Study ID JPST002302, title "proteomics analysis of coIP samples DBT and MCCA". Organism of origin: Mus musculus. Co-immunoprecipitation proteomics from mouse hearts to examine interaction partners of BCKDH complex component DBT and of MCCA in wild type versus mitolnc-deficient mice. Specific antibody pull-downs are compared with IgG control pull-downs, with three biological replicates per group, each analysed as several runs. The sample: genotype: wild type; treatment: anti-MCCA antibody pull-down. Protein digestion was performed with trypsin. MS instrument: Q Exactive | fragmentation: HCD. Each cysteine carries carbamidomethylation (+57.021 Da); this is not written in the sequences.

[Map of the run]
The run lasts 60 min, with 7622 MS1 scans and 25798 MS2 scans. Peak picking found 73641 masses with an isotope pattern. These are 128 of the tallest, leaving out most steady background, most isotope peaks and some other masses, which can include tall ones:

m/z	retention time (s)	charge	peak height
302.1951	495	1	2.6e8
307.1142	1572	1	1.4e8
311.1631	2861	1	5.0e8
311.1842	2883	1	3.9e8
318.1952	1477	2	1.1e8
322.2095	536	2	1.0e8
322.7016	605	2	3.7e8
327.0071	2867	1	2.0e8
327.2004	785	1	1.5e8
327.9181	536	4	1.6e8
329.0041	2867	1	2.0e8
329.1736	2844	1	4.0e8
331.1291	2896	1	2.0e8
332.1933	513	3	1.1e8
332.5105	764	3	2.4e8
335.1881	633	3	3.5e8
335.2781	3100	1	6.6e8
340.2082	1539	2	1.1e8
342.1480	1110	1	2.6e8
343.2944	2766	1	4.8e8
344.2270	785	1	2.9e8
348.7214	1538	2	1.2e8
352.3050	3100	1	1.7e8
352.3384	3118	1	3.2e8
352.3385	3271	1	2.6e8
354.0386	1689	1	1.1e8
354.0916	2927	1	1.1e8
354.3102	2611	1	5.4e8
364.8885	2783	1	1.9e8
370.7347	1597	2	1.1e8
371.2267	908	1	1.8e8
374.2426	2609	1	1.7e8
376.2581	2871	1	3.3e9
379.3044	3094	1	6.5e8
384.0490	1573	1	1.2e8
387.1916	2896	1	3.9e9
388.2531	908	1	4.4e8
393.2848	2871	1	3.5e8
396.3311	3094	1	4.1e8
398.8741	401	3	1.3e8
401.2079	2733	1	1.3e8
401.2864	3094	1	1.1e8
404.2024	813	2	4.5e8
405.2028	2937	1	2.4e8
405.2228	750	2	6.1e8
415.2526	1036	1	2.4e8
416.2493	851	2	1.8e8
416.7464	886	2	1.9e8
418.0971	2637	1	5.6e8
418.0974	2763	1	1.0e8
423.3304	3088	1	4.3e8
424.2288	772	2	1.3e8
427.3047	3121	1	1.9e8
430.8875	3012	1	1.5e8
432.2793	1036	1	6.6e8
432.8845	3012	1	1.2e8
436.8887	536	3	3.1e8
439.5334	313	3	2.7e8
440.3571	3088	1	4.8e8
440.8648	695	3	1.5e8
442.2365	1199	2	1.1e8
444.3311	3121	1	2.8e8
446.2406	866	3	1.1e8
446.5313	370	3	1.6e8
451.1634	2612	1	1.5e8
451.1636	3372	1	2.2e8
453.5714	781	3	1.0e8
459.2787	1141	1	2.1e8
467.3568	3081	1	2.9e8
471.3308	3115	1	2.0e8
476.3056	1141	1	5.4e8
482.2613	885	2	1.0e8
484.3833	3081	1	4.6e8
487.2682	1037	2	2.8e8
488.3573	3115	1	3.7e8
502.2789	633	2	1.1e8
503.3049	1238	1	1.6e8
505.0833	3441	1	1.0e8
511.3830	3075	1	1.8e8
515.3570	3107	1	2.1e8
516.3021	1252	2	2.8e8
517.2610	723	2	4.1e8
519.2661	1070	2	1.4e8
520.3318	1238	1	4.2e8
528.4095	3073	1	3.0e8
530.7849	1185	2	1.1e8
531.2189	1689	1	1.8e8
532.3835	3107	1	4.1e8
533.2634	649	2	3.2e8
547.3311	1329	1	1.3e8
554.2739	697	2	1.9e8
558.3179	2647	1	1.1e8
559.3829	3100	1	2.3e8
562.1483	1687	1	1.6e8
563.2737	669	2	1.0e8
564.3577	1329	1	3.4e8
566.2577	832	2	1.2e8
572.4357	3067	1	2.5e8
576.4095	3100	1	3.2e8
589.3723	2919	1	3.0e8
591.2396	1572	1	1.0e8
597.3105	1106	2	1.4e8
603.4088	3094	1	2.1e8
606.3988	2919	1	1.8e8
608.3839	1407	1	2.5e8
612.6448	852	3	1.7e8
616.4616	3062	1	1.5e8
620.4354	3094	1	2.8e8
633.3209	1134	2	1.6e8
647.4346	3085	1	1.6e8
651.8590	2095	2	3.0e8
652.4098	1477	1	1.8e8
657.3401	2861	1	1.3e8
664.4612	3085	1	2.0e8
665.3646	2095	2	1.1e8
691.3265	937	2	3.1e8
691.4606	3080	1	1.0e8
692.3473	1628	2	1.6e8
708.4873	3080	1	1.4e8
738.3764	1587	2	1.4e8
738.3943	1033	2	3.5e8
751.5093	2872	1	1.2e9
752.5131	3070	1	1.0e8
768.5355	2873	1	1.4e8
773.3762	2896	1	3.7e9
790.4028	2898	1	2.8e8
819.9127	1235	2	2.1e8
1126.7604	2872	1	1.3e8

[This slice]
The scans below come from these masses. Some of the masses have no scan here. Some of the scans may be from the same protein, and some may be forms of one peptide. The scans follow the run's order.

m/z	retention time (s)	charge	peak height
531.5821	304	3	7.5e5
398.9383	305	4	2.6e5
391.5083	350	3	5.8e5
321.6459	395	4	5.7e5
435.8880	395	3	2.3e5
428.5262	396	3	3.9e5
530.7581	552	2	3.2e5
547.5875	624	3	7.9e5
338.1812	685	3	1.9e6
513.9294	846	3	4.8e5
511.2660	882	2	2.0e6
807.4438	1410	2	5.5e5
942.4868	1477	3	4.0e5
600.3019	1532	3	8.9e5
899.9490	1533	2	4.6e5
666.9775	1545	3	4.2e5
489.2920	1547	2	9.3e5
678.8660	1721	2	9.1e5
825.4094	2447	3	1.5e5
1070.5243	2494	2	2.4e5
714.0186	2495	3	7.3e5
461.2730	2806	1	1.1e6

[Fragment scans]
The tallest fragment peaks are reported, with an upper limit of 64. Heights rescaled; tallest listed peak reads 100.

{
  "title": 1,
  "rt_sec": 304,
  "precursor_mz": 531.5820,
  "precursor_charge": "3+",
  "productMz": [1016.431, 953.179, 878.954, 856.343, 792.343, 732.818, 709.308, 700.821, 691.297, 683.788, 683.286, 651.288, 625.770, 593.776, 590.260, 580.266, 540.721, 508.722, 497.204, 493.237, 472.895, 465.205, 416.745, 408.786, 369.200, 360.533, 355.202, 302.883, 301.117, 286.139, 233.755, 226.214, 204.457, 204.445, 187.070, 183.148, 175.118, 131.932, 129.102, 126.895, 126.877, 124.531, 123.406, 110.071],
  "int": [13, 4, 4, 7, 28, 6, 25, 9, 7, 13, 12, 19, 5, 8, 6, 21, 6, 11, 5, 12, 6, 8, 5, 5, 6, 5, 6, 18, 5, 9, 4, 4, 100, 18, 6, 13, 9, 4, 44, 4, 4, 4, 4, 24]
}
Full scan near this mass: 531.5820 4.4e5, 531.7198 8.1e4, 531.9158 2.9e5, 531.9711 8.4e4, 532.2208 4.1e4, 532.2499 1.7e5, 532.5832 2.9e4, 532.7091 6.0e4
Best match: KVDAVSHM[Oxidation]ESSGSSR
Reliability: 0.99
Interpreted peaks: 792.34 is y8-CH4SO; 709.31 is y7; 110.07 is imm H; 580.27 is y6; 651.29 is y13-CH4SO^2; 683.79 is y13^2 M+1; 1016.43 is y10-CH4SO; 493.24 is y5; 683.29 is y13^2; 508.72 is y10-CH4SO^2; 175.12 is y1; 700.82 is y14-CH4SO^2; 286.14 is internal VDA; 593.78 is y12-CH4SO^2; 465.21 is y9-CH4SO^2; 691.30 is y7-H2O; 856.34 is y8; 540.72 is y10^2; 732.82 is y14^2; 369.20 is b7^2; 590.26 is y11^2; 497.20 is y9^2; 625.77 is y12^2

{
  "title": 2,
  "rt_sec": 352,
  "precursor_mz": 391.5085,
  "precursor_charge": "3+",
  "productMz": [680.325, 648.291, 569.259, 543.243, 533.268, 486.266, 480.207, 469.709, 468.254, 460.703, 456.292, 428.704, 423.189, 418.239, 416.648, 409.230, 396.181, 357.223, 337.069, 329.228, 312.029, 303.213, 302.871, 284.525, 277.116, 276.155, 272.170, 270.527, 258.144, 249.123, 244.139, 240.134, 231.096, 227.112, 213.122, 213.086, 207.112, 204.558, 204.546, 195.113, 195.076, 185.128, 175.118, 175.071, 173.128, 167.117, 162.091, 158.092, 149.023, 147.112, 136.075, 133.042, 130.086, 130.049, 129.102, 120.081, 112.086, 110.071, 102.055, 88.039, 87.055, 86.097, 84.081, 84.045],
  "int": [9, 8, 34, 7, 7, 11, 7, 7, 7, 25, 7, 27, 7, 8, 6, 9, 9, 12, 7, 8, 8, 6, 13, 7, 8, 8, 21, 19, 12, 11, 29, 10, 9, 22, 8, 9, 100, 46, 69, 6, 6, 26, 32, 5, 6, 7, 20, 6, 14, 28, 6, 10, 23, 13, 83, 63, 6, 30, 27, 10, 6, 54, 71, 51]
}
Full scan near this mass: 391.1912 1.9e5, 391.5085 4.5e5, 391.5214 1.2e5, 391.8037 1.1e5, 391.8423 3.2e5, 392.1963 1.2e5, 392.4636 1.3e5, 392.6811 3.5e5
Best match: SFEEKEM[Oxidation]EK
Reliability: 0.99
Interpreted peaks: 207.11 is a2; 129.10 is y1-H2O; 84.08 is imm K-NH3; 120.08 is imm F; 84.05 is imm E-H2O; 147.11 is y1; 102.06 is imm E; 460.70 is y7-H2O^2; 130.09 is y1-NH3; 258.14 is y2-H2O; 396.18 is y6-H2O^2; 680.33 is y5; 276.16 is y2; 423.19 is y3; 469.71 is y7^2; 543.24 is y8^2

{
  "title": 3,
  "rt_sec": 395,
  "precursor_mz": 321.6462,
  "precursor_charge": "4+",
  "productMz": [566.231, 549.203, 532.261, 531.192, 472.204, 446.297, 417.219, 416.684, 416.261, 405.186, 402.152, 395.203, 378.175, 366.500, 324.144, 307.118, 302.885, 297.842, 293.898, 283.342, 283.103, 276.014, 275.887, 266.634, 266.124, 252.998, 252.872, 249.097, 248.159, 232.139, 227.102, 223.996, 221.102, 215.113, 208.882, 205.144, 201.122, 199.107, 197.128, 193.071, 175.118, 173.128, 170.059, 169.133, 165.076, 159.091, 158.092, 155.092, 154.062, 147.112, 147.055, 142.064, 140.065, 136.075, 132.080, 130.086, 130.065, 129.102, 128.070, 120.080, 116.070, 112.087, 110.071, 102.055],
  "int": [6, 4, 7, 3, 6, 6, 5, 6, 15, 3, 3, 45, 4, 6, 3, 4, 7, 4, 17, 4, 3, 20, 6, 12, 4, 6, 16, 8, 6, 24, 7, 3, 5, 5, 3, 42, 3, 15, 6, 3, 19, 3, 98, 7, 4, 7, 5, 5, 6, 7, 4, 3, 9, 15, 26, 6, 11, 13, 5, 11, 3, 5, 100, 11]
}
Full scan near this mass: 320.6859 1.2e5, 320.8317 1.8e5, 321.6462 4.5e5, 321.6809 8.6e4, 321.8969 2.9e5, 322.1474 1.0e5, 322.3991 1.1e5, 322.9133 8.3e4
Best match: WHQGNEHYGR
Reliability: 0.99
Interpreted peaks: 110.07 is imm H; 395.20 is y3; 232.14 is y2; 175.12 is y1; 136.08 is imm Y; 266.63 is y4^2; 102.06 is imm E; 159.09 is imm W; 532.26 is y4; 472.20 is y8-NH3^2; 416.68 is y7^2; 366.50 is y9^3; 112.09 is imm R-NH3; 215.11 is y2-NH3; 158.09 is y1-NH3; 378.18 is y3-NH3; 324.14 is b2

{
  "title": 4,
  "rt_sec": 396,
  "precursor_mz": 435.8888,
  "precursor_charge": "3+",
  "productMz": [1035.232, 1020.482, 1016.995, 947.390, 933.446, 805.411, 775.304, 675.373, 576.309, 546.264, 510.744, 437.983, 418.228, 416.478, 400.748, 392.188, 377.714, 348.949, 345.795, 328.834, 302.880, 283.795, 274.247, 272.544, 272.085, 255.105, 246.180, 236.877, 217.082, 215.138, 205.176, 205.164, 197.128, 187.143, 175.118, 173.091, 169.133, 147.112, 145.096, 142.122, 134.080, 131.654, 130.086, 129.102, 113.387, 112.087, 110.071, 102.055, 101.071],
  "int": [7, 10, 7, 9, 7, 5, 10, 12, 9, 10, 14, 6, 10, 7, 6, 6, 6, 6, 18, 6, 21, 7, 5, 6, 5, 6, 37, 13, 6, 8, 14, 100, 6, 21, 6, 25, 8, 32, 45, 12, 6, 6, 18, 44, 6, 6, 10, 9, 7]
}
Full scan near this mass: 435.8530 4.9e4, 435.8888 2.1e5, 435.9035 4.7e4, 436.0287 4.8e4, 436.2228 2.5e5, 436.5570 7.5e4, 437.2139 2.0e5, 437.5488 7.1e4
Best match: ITASEEEKGDVK
Reliability: 0.99
Interpreted peaks: 129.10 is y1-H2O; 246.18 is y2; 147.11 is y1; 187.14 is a2; 130.09 is y1-NH3; 510.74 is y9^2; 675.37 is y6; 546.26 is y10^2; 1020.48 is y9; 418.23 is y4; 102.06 is imm E; 215.14 is b2; 933.45 is y8; 197.13 is b2-H2O

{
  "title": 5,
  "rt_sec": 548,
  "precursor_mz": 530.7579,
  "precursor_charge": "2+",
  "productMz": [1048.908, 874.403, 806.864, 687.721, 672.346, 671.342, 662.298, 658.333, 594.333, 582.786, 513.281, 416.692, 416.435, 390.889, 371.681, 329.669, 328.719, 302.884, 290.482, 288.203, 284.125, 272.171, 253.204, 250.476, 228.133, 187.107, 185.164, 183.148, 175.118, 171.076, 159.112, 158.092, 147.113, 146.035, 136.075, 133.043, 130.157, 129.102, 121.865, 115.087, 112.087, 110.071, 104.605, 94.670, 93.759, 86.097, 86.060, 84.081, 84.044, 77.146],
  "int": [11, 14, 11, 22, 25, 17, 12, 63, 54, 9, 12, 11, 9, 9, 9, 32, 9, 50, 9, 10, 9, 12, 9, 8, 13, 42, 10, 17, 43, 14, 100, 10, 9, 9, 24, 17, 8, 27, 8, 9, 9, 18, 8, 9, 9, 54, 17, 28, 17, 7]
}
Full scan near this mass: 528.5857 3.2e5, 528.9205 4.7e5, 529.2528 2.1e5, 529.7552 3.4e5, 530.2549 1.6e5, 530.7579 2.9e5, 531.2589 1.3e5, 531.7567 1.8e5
Best match: SVTDPAM[Oxidation]APR
Reliability: 0.90
Interpreted peaks: 159.11 is a2; 658.33 is y6; 594.33 is y6-CH4SO; 175.12 is y1; 187.11 is b2; 329.67 is y6^2; 874.40 is y8; 272.17 is y2; 158.09 is y1-NH3; 112.09 is imm R-NH3; 284.13 is internal DPA

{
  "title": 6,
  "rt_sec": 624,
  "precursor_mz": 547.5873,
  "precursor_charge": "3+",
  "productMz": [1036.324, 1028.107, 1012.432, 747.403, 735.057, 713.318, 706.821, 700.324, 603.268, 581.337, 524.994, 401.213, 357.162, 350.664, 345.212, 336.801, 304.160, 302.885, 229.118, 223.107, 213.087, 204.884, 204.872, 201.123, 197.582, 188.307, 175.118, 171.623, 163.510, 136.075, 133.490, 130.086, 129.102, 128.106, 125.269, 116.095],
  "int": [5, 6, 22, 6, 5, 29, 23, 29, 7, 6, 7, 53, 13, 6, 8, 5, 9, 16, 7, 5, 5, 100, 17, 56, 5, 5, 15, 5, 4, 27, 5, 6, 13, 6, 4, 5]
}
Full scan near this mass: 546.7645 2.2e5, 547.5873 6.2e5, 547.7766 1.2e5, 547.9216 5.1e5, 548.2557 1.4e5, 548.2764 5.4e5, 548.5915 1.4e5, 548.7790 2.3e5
Best match: DLPNRTEDPSDPER
Reliability: 0.90
Interpreted peaks: 201.12 is a2; 401.21 is y3; 700.32 is y6; 713.32 is internal PNRTED; 706.82 is y12^2; 175.12 is y1; 304.16 is y2; 603.27 is y5; 229.12 is b2; 350.66 is y6^2

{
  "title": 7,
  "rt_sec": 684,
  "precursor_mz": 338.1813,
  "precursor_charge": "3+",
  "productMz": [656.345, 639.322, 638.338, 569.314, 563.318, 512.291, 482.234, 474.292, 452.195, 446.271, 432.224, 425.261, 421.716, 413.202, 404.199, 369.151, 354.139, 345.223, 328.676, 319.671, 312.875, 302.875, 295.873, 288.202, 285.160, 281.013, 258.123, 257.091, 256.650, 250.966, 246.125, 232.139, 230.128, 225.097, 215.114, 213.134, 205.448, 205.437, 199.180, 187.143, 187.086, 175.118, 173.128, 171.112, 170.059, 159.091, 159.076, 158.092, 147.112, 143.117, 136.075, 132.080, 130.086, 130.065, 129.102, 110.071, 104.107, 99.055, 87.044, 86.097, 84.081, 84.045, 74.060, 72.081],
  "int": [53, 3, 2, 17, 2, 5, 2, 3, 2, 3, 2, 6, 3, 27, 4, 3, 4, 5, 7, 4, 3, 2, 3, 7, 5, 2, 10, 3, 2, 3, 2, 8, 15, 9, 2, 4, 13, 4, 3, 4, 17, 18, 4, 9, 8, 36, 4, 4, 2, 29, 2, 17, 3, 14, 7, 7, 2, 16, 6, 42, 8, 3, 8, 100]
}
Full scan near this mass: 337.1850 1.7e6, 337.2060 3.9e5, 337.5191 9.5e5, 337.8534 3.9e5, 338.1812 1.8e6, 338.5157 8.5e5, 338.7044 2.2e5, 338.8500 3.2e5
Best match: VAWSGSHIR
Reliability: 0.99
Interpreted peaks: 72.08 is imm V; 656.35 is y6; 86.10 is imm L/I; 159.09 is imm W; 143.12 is a2; 413.20 is y7-NH3^2; 175.12 is y1; 569.31 is y5; 230.13 is internal AW-CO; 258.12 is internal AW; 225.10 is internal SH; 171.11 is b2; 328.68 is y6^2; 288.20 is y2; 110.07 is imm H; 425.26 is y3; 285.16 is y5^2; 512.29 is y4; 158.09 is y1-NH3; 319.67 is y6-H2O^2; 213.13 is y3^2; 421.72 is y7^2; 639.32 is y6-NH3; 369.15 is internal SGSH; 638.34 is y6-H2O; 256.65 is y4^2

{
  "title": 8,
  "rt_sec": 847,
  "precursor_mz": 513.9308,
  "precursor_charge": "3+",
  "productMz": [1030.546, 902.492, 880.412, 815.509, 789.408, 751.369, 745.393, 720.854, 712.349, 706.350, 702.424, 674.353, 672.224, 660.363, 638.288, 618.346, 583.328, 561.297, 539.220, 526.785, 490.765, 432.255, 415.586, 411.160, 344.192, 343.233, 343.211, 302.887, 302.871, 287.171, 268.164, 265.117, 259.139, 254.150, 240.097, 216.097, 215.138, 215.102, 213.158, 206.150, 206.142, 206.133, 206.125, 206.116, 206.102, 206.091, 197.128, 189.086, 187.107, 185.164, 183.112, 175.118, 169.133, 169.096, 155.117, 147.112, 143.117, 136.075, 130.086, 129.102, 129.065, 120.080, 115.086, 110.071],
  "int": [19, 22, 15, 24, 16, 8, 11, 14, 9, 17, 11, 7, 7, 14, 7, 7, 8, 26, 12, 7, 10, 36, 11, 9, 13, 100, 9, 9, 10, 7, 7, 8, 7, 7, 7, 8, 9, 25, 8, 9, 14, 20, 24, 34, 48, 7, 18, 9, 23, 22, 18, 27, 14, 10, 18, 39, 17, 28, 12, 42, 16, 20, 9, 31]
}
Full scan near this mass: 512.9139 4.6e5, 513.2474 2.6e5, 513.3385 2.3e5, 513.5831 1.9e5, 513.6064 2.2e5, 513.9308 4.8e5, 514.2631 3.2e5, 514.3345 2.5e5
Best match: VDASHQIEVEGVTR
Reliability: 0.99
Interpreted peaks: 432.26 is y4; 110.07 is imm H; 175.12 is y1; 561.30 is y5; 215.10 is b2; 187.11 is a2; 902.49 is y8; 1030.55 is y9; 789.41 is y7; 880.41 is b8; 720.85 is y13^2; 660.36 is y6; 411.16 is internal DASH; 751.37 is b7; 638.29 is b6; 259.14 is y2-NH3

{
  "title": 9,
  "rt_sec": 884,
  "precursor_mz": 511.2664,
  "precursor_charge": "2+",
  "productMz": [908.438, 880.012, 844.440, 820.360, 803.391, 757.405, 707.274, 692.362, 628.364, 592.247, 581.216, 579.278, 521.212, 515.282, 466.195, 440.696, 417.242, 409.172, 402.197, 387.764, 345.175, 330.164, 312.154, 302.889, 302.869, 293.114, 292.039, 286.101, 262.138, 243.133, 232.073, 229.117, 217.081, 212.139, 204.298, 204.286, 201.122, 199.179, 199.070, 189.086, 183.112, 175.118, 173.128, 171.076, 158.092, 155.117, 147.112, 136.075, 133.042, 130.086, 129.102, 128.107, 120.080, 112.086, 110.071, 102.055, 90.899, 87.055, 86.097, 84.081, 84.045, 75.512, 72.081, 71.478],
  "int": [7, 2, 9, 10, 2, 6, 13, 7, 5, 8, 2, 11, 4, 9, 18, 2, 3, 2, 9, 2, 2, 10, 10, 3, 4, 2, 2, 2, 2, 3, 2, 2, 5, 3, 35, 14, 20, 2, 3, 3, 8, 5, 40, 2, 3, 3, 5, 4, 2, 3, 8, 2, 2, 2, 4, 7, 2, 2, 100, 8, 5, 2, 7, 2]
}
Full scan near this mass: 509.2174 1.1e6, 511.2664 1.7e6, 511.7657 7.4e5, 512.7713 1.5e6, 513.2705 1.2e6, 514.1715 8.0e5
Best match: ISELLGM[Oxidation]DK
Reliability: 0.99
Interpreted peaks: 86.10 is imm L/I; 173.13 is a2; 201.12 is b2; 466.20 is y4; 579.28 is y5; 312.15 is b3-H2O; 330.16 is b3; 402.20 is y7-H2O^2; 515.28 is y5-CH4SO; 844.44 is y8-CH4SO; 84.08 is imm K-NH3; 129.10 is y1-H2O; 183.11 is b2-H2O; 908.44 is y8; 692.36 is y6; 102.06 is imm E; 757.41 is y7-CH4SO; 217.08 is internal SE; 84.05 is imm E-H2O; 628.36 is y6-CH4SO; 147.11 is y1; 130.09 is y1-NH3; 199.07 is internal SE-H2O; 189.09 is internal SE-CO; 243.13 is internal EL; 262.14 is y2; 409.17 is y3; 345.18 is y3-CH4SO; 803.39 is y7-H2O

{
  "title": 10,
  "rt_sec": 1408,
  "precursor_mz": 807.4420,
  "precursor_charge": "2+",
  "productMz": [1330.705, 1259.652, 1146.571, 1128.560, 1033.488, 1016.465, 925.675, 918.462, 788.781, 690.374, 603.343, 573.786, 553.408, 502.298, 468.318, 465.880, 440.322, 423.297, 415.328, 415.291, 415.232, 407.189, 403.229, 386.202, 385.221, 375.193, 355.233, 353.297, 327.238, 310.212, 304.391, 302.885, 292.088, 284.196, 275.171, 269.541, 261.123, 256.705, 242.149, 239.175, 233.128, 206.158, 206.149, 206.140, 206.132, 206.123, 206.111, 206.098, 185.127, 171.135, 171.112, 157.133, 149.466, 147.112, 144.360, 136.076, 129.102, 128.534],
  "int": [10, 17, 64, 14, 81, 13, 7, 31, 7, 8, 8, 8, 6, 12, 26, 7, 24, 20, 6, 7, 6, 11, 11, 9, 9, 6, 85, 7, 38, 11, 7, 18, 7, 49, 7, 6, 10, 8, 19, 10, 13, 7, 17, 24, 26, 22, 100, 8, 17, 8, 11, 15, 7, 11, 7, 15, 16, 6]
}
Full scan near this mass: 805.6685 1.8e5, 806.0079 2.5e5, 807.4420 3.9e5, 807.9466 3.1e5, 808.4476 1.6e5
Best match: LGIAILN[Deamidated]GGNSTVQQK
Reliability: 0.98
Interpreted peaks: 355.23 is b4; 1033.49 is y10; 1146.57 is y11; 284.20 is b3; 327.24 is a4; 918.46 is y9; 468.32 is b5; 440.32 is a5; 242.15 is internal GIA; 185.13 is internal IA; 1259.65 is y12; 129.10 is y1-H2O; 157.13 is internal IA-CO; 1128.56 is y11-H2O; 1016.47 is y10-NH3; 502.30 is y4; 171.11 is b2; 403.23 is y3; 147.11 is y1; 1330.71 is y13; 386.20 is y3-NH3; 385.22 is y3-H2O; 690.37 is y6; 603.34 is y5; 573.79 is y11^2; 275.17 is y2

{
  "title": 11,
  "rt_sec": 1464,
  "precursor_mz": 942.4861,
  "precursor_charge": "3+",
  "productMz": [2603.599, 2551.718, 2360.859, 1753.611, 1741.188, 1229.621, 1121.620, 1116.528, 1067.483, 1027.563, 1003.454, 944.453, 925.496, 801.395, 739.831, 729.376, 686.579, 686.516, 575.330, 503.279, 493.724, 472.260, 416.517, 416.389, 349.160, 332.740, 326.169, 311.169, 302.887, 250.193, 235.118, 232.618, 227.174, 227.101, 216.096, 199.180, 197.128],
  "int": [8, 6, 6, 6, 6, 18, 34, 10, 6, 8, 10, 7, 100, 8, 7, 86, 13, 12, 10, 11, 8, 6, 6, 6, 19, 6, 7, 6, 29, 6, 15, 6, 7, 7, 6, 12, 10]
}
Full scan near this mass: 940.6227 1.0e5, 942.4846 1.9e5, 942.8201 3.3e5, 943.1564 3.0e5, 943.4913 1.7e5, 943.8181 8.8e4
Best match: LIPHNPNAGLSDLM[Oxidation]TNPVPVPEVQEK
Reliability: 0.90
Interpreted peaks: 925.50 is y8; 729.38 is y6; 1121.62 is y10; 349.16 is internal PHN; 1229.62 is b12; 235.12 is internal PH; 199.18 is a2; 503.28 is y4; 575.33 is b5; 197.13 is internal PV; 1027.56 is b10; 227.17 is b2; 326.17 is internal VPE; 227.10 is internal PE; 216.10 is internal TN; 311.17 is internal NPV

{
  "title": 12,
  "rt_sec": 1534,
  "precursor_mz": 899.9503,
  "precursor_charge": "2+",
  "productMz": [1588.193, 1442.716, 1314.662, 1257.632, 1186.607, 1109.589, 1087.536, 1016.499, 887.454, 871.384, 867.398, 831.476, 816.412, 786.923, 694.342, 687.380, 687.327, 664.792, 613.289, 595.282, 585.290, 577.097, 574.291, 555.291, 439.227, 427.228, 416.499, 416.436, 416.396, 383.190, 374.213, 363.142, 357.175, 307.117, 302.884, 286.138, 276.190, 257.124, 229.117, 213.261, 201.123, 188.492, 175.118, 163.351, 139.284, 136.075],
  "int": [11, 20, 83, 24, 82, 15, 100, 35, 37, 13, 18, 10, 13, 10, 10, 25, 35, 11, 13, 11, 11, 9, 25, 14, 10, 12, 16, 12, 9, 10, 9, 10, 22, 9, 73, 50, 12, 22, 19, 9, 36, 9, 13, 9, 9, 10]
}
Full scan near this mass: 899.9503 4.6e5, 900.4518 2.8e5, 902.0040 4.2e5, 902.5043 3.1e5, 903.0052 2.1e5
Best match: DLGAQGAVAEAELAEAQR
Reliability: 0.99
Interpreted peaks: 1087.54 is y10; 1314.66 is y13; 1186.61 is y11; 286.14 is b3; 887.45 is y8; 201.12 is a2; 1016.50 is y9; 574.29 is y5; 687.38 is y6; 1257.63 is y12; 357.18 is b4; 257.12 is internal GAQ; 1442.72 is y14; 229.12 is b2; 175.12 is y1; 613.29 is b7; 816.41 is y7; 585.29 is y11-NH3^2; 595.28 is b7-H2O; 694.34 is b8-H2O; 374.21 is y3

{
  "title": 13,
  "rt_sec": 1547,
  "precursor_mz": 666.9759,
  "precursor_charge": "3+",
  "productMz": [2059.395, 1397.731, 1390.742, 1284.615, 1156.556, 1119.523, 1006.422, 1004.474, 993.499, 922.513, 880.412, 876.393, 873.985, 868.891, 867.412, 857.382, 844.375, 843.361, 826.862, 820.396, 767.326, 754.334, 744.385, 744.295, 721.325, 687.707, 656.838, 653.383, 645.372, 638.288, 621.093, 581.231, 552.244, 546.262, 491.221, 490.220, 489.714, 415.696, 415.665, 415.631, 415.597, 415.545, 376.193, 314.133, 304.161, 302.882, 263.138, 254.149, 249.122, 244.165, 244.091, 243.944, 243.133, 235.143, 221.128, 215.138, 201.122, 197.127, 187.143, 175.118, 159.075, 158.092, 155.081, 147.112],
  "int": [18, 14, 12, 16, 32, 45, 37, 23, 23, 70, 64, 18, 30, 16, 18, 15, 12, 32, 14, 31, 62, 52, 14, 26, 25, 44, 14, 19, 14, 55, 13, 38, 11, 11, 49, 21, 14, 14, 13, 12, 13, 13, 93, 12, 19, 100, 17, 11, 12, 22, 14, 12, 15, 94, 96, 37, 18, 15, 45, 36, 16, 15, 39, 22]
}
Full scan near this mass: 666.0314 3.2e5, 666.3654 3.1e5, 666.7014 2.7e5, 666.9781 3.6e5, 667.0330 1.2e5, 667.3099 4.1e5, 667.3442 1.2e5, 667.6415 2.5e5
Best match: YVDEAHQYILEFDGGSR
Reliability: 0.99
Interpreted peaks: 235.14 is a2; 376.19 is y4; 880.41 is y8; 767.33 is y7; 638.29 is y6; 491.22 is y5; 1006.42 is b8; 175.12 is y1; 843.36 is b7; 1156.56 is y10; 993.50 is y9; 263.14 is b2; 1284.62 is y11; 868.89 is y15^2; 158.09 is y1-NH3

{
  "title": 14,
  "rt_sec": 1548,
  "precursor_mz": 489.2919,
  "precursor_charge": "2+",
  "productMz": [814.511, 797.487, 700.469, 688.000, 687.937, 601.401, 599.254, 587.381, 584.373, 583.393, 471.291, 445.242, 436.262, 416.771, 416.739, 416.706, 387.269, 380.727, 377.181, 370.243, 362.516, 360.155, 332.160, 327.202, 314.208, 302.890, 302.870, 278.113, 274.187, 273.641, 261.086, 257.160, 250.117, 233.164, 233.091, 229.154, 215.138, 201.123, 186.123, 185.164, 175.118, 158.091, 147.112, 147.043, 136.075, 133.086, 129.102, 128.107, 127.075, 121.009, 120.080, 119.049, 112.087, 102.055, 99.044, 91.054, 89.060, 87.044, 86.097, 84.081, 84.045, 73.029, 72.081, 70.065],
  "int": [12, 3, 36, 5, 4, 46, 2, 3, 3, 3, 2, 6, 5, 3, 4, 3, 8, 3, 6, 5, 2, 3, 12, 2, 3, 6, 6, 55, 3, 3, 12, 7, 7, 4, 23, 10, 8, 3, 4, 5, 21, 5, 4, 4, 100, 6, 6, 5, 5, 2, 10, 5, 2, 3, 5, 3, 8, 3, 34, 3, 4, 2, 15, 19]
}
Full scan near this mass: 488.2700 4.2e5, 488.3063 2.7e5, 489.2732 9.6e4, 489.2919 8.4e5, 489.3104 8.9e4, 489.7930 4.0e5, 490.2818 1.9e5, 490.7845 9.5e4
Best match: YNVLTLVR
Reliability: 0.99
Interpreted peaks: 136.08 is imm Y; 278.11 is b2; 601.40 is y5; 700.47 is y6; 86.10 is imm L/I; 175.12 is y1; 72.08 is imm V; 261.09 is b2-NH3; 814.51 is y7; 387.27 is y3; 215.14 is internal LT; 250.12 is a2; 257.16 is y2-NH3; 377.18 is b3; 158.09 is y1-NH3; 370.24 is y3-NH3; 583.39 is y5-H2O; 797.49 is y7-NH3; 360.16 is b3-NH3; 274.19 is y2; 314.21 is internal VLT; 584.37 is y5-NH3; 471.29 is y4-NH3; 327.20 is internal NVL; 112.09 is imm R-NH3

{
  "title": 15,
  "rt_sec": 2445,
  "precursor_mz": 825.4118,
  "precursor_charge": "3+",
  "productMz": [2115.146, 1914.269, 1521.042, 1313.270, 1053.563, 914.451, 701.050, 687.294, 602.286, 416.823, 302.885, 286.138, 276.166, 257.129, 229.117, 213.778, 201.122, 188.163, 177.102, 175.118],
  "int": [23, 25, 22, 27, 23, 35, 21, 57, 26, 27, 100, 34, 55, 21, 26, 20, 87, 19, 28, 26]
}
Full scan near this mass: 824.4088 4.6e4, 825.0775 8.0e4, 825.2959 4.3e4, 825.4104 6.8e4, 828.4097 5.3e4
Best match: DIGFNVAVLLTNLSEHM[Oxidation]PNDTR isolated at M+2
Reliability: 0.50
Other contenders: DIGFNVAVLLTN[Deamidated]LSEHM[Oxidation]PNDTR isolated at M+1 0.05; another sequence or form 0.45
Interpreted peaks (best match): 201.12 is a2; 276.17 is y2; 286.14 is b3; 229.12 is b2; 602.29 is y5; 175.12 is y1

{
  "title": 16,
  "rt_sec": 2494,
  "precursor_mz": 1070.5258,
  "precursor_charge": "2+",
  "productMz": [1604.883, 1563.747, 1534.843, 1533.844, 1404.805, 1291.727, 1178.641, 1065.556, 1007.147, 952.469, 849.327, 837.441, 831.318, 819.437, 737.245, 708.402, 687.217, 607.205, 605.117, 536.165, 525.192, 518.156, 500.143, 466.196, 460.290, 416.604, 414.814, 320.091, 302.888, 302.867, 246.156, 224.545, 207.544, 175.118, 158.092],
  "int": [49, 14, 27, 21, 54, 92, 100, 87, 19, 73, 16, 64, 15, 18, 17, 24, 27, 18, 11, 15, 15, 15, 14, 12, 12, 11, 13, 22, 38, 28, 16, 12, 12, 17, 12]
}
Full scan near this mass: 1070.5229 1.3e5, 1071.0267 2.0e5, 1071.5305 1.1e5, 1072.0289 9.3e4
Best match: GDM[Oxidation]SEAELLILDEFTTLAR
Reliability: 0.99
Interpreted peaks: 1178.64 is y10; 1291.73 is y11; 1065.56 is y9; 952.47 is y8; 837.44 is y7; 1404.81 is y12; 1604.88 is y14; 1534.84 is y13 M+1; 708.40 is y6; 320.09 is b3; 1533.84 is y13; 819.44 is y7-H2O; 607.21 is b6; 175.12 is y1; 246.16 is y2; 849.33 is b8; 518.16 is b5-H2O; 831.32 is b8-H2O; 536.17 is b5; 158.09 is y1-NH3; 460.29 is y4

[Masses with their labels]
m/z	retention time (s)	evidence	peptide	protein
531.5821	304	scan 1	KVDAVSHM[Oxidation]ESSGSSR	Naca
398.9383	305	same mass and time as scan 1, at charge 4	KVDAVSHM[Oxidation]ESSGSSR	Naca
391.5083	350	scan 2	SFEEKEM[Oxidation]EK	Ryr2 (or a close relative)
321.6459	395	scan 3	WHQGNEHYGR	Ryr2
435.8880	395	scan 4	ITASEEEKGDVK	Xirp2
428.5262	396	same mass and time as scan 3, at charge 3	WHQGNEHYGR	Ryr2
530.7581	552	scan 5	SVTDPAM[Oxidation]APR	Naca
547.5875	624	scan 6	DLPNRTEDPSDPER	Ryr2
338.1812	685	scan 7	VAWSGSHIR	Ryr2
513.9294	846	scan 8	VDASHQIEVEGVTR	Xirp2
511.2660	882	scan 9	ISELLGM[Oxidation]DK	Ryr2
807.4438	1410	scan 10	LGIAILN[Deamidated]GGNSTVQQK	Ryr2
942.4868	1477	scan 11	LIPHNPNAGLSDLM[Oxidation]TNPVPVPEVQEK	Ryr2
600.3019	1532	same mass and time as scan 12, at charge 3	DLGAQGAVAEAELAEAQR	Lama5
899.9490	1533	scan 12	DLGAQGAVAEAELAEAQR	Lama5
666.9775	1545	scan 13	YVDEAHQYILEFDGGSR	Ryr2
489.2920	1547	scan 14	YNVLTLVR	Ryr2
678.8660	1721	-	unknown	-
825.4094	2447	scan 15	DIGFNVAVLLTNLSEHM[Oxidation]PNDTR isolated at M+2 (uncertain)	Ryr2, if the peptide is right
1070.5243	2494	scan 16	GDM[Oxidation]SEAELLILDEFTTLAR	Ryr2
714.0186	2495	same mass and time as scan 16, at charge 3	GDM[Oxidation]SEAELLILDEFTTLAR	Ryr2
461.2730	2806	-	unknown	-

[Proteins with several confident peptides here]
- Scans 1 and 5: 2 peptides of Nascent polypeptide-associated complex subunit alpha, muscle-specific form (Naca, P70670). These scans cover residues 588-597 and 665-679 of its 2187 residues.
- Scans 2, 3, 6, 7, 9, 10, 11, 13, 14 and 16: 10 peptides of Ryanodine receptor 2 (Ryr2, E9Q401). These scans cover residues 282-290, 1145-1154, 2931-2947, 3345-3363, 3532-3545, 3712-3720, 3760-3775, 4249-4256, 4392-4417 and 4665-4673 of its 4966 residues. 1 of the peptides could also come from a close relative. Scan 15 may belong here too.
- Scans 4 and 8: 2 peptides of Xin actin-binding repeat-containing protein 2 (Xirp2, Q4U4S6). These scans cover residues 671-682 and 732-745 of its 3784 residues.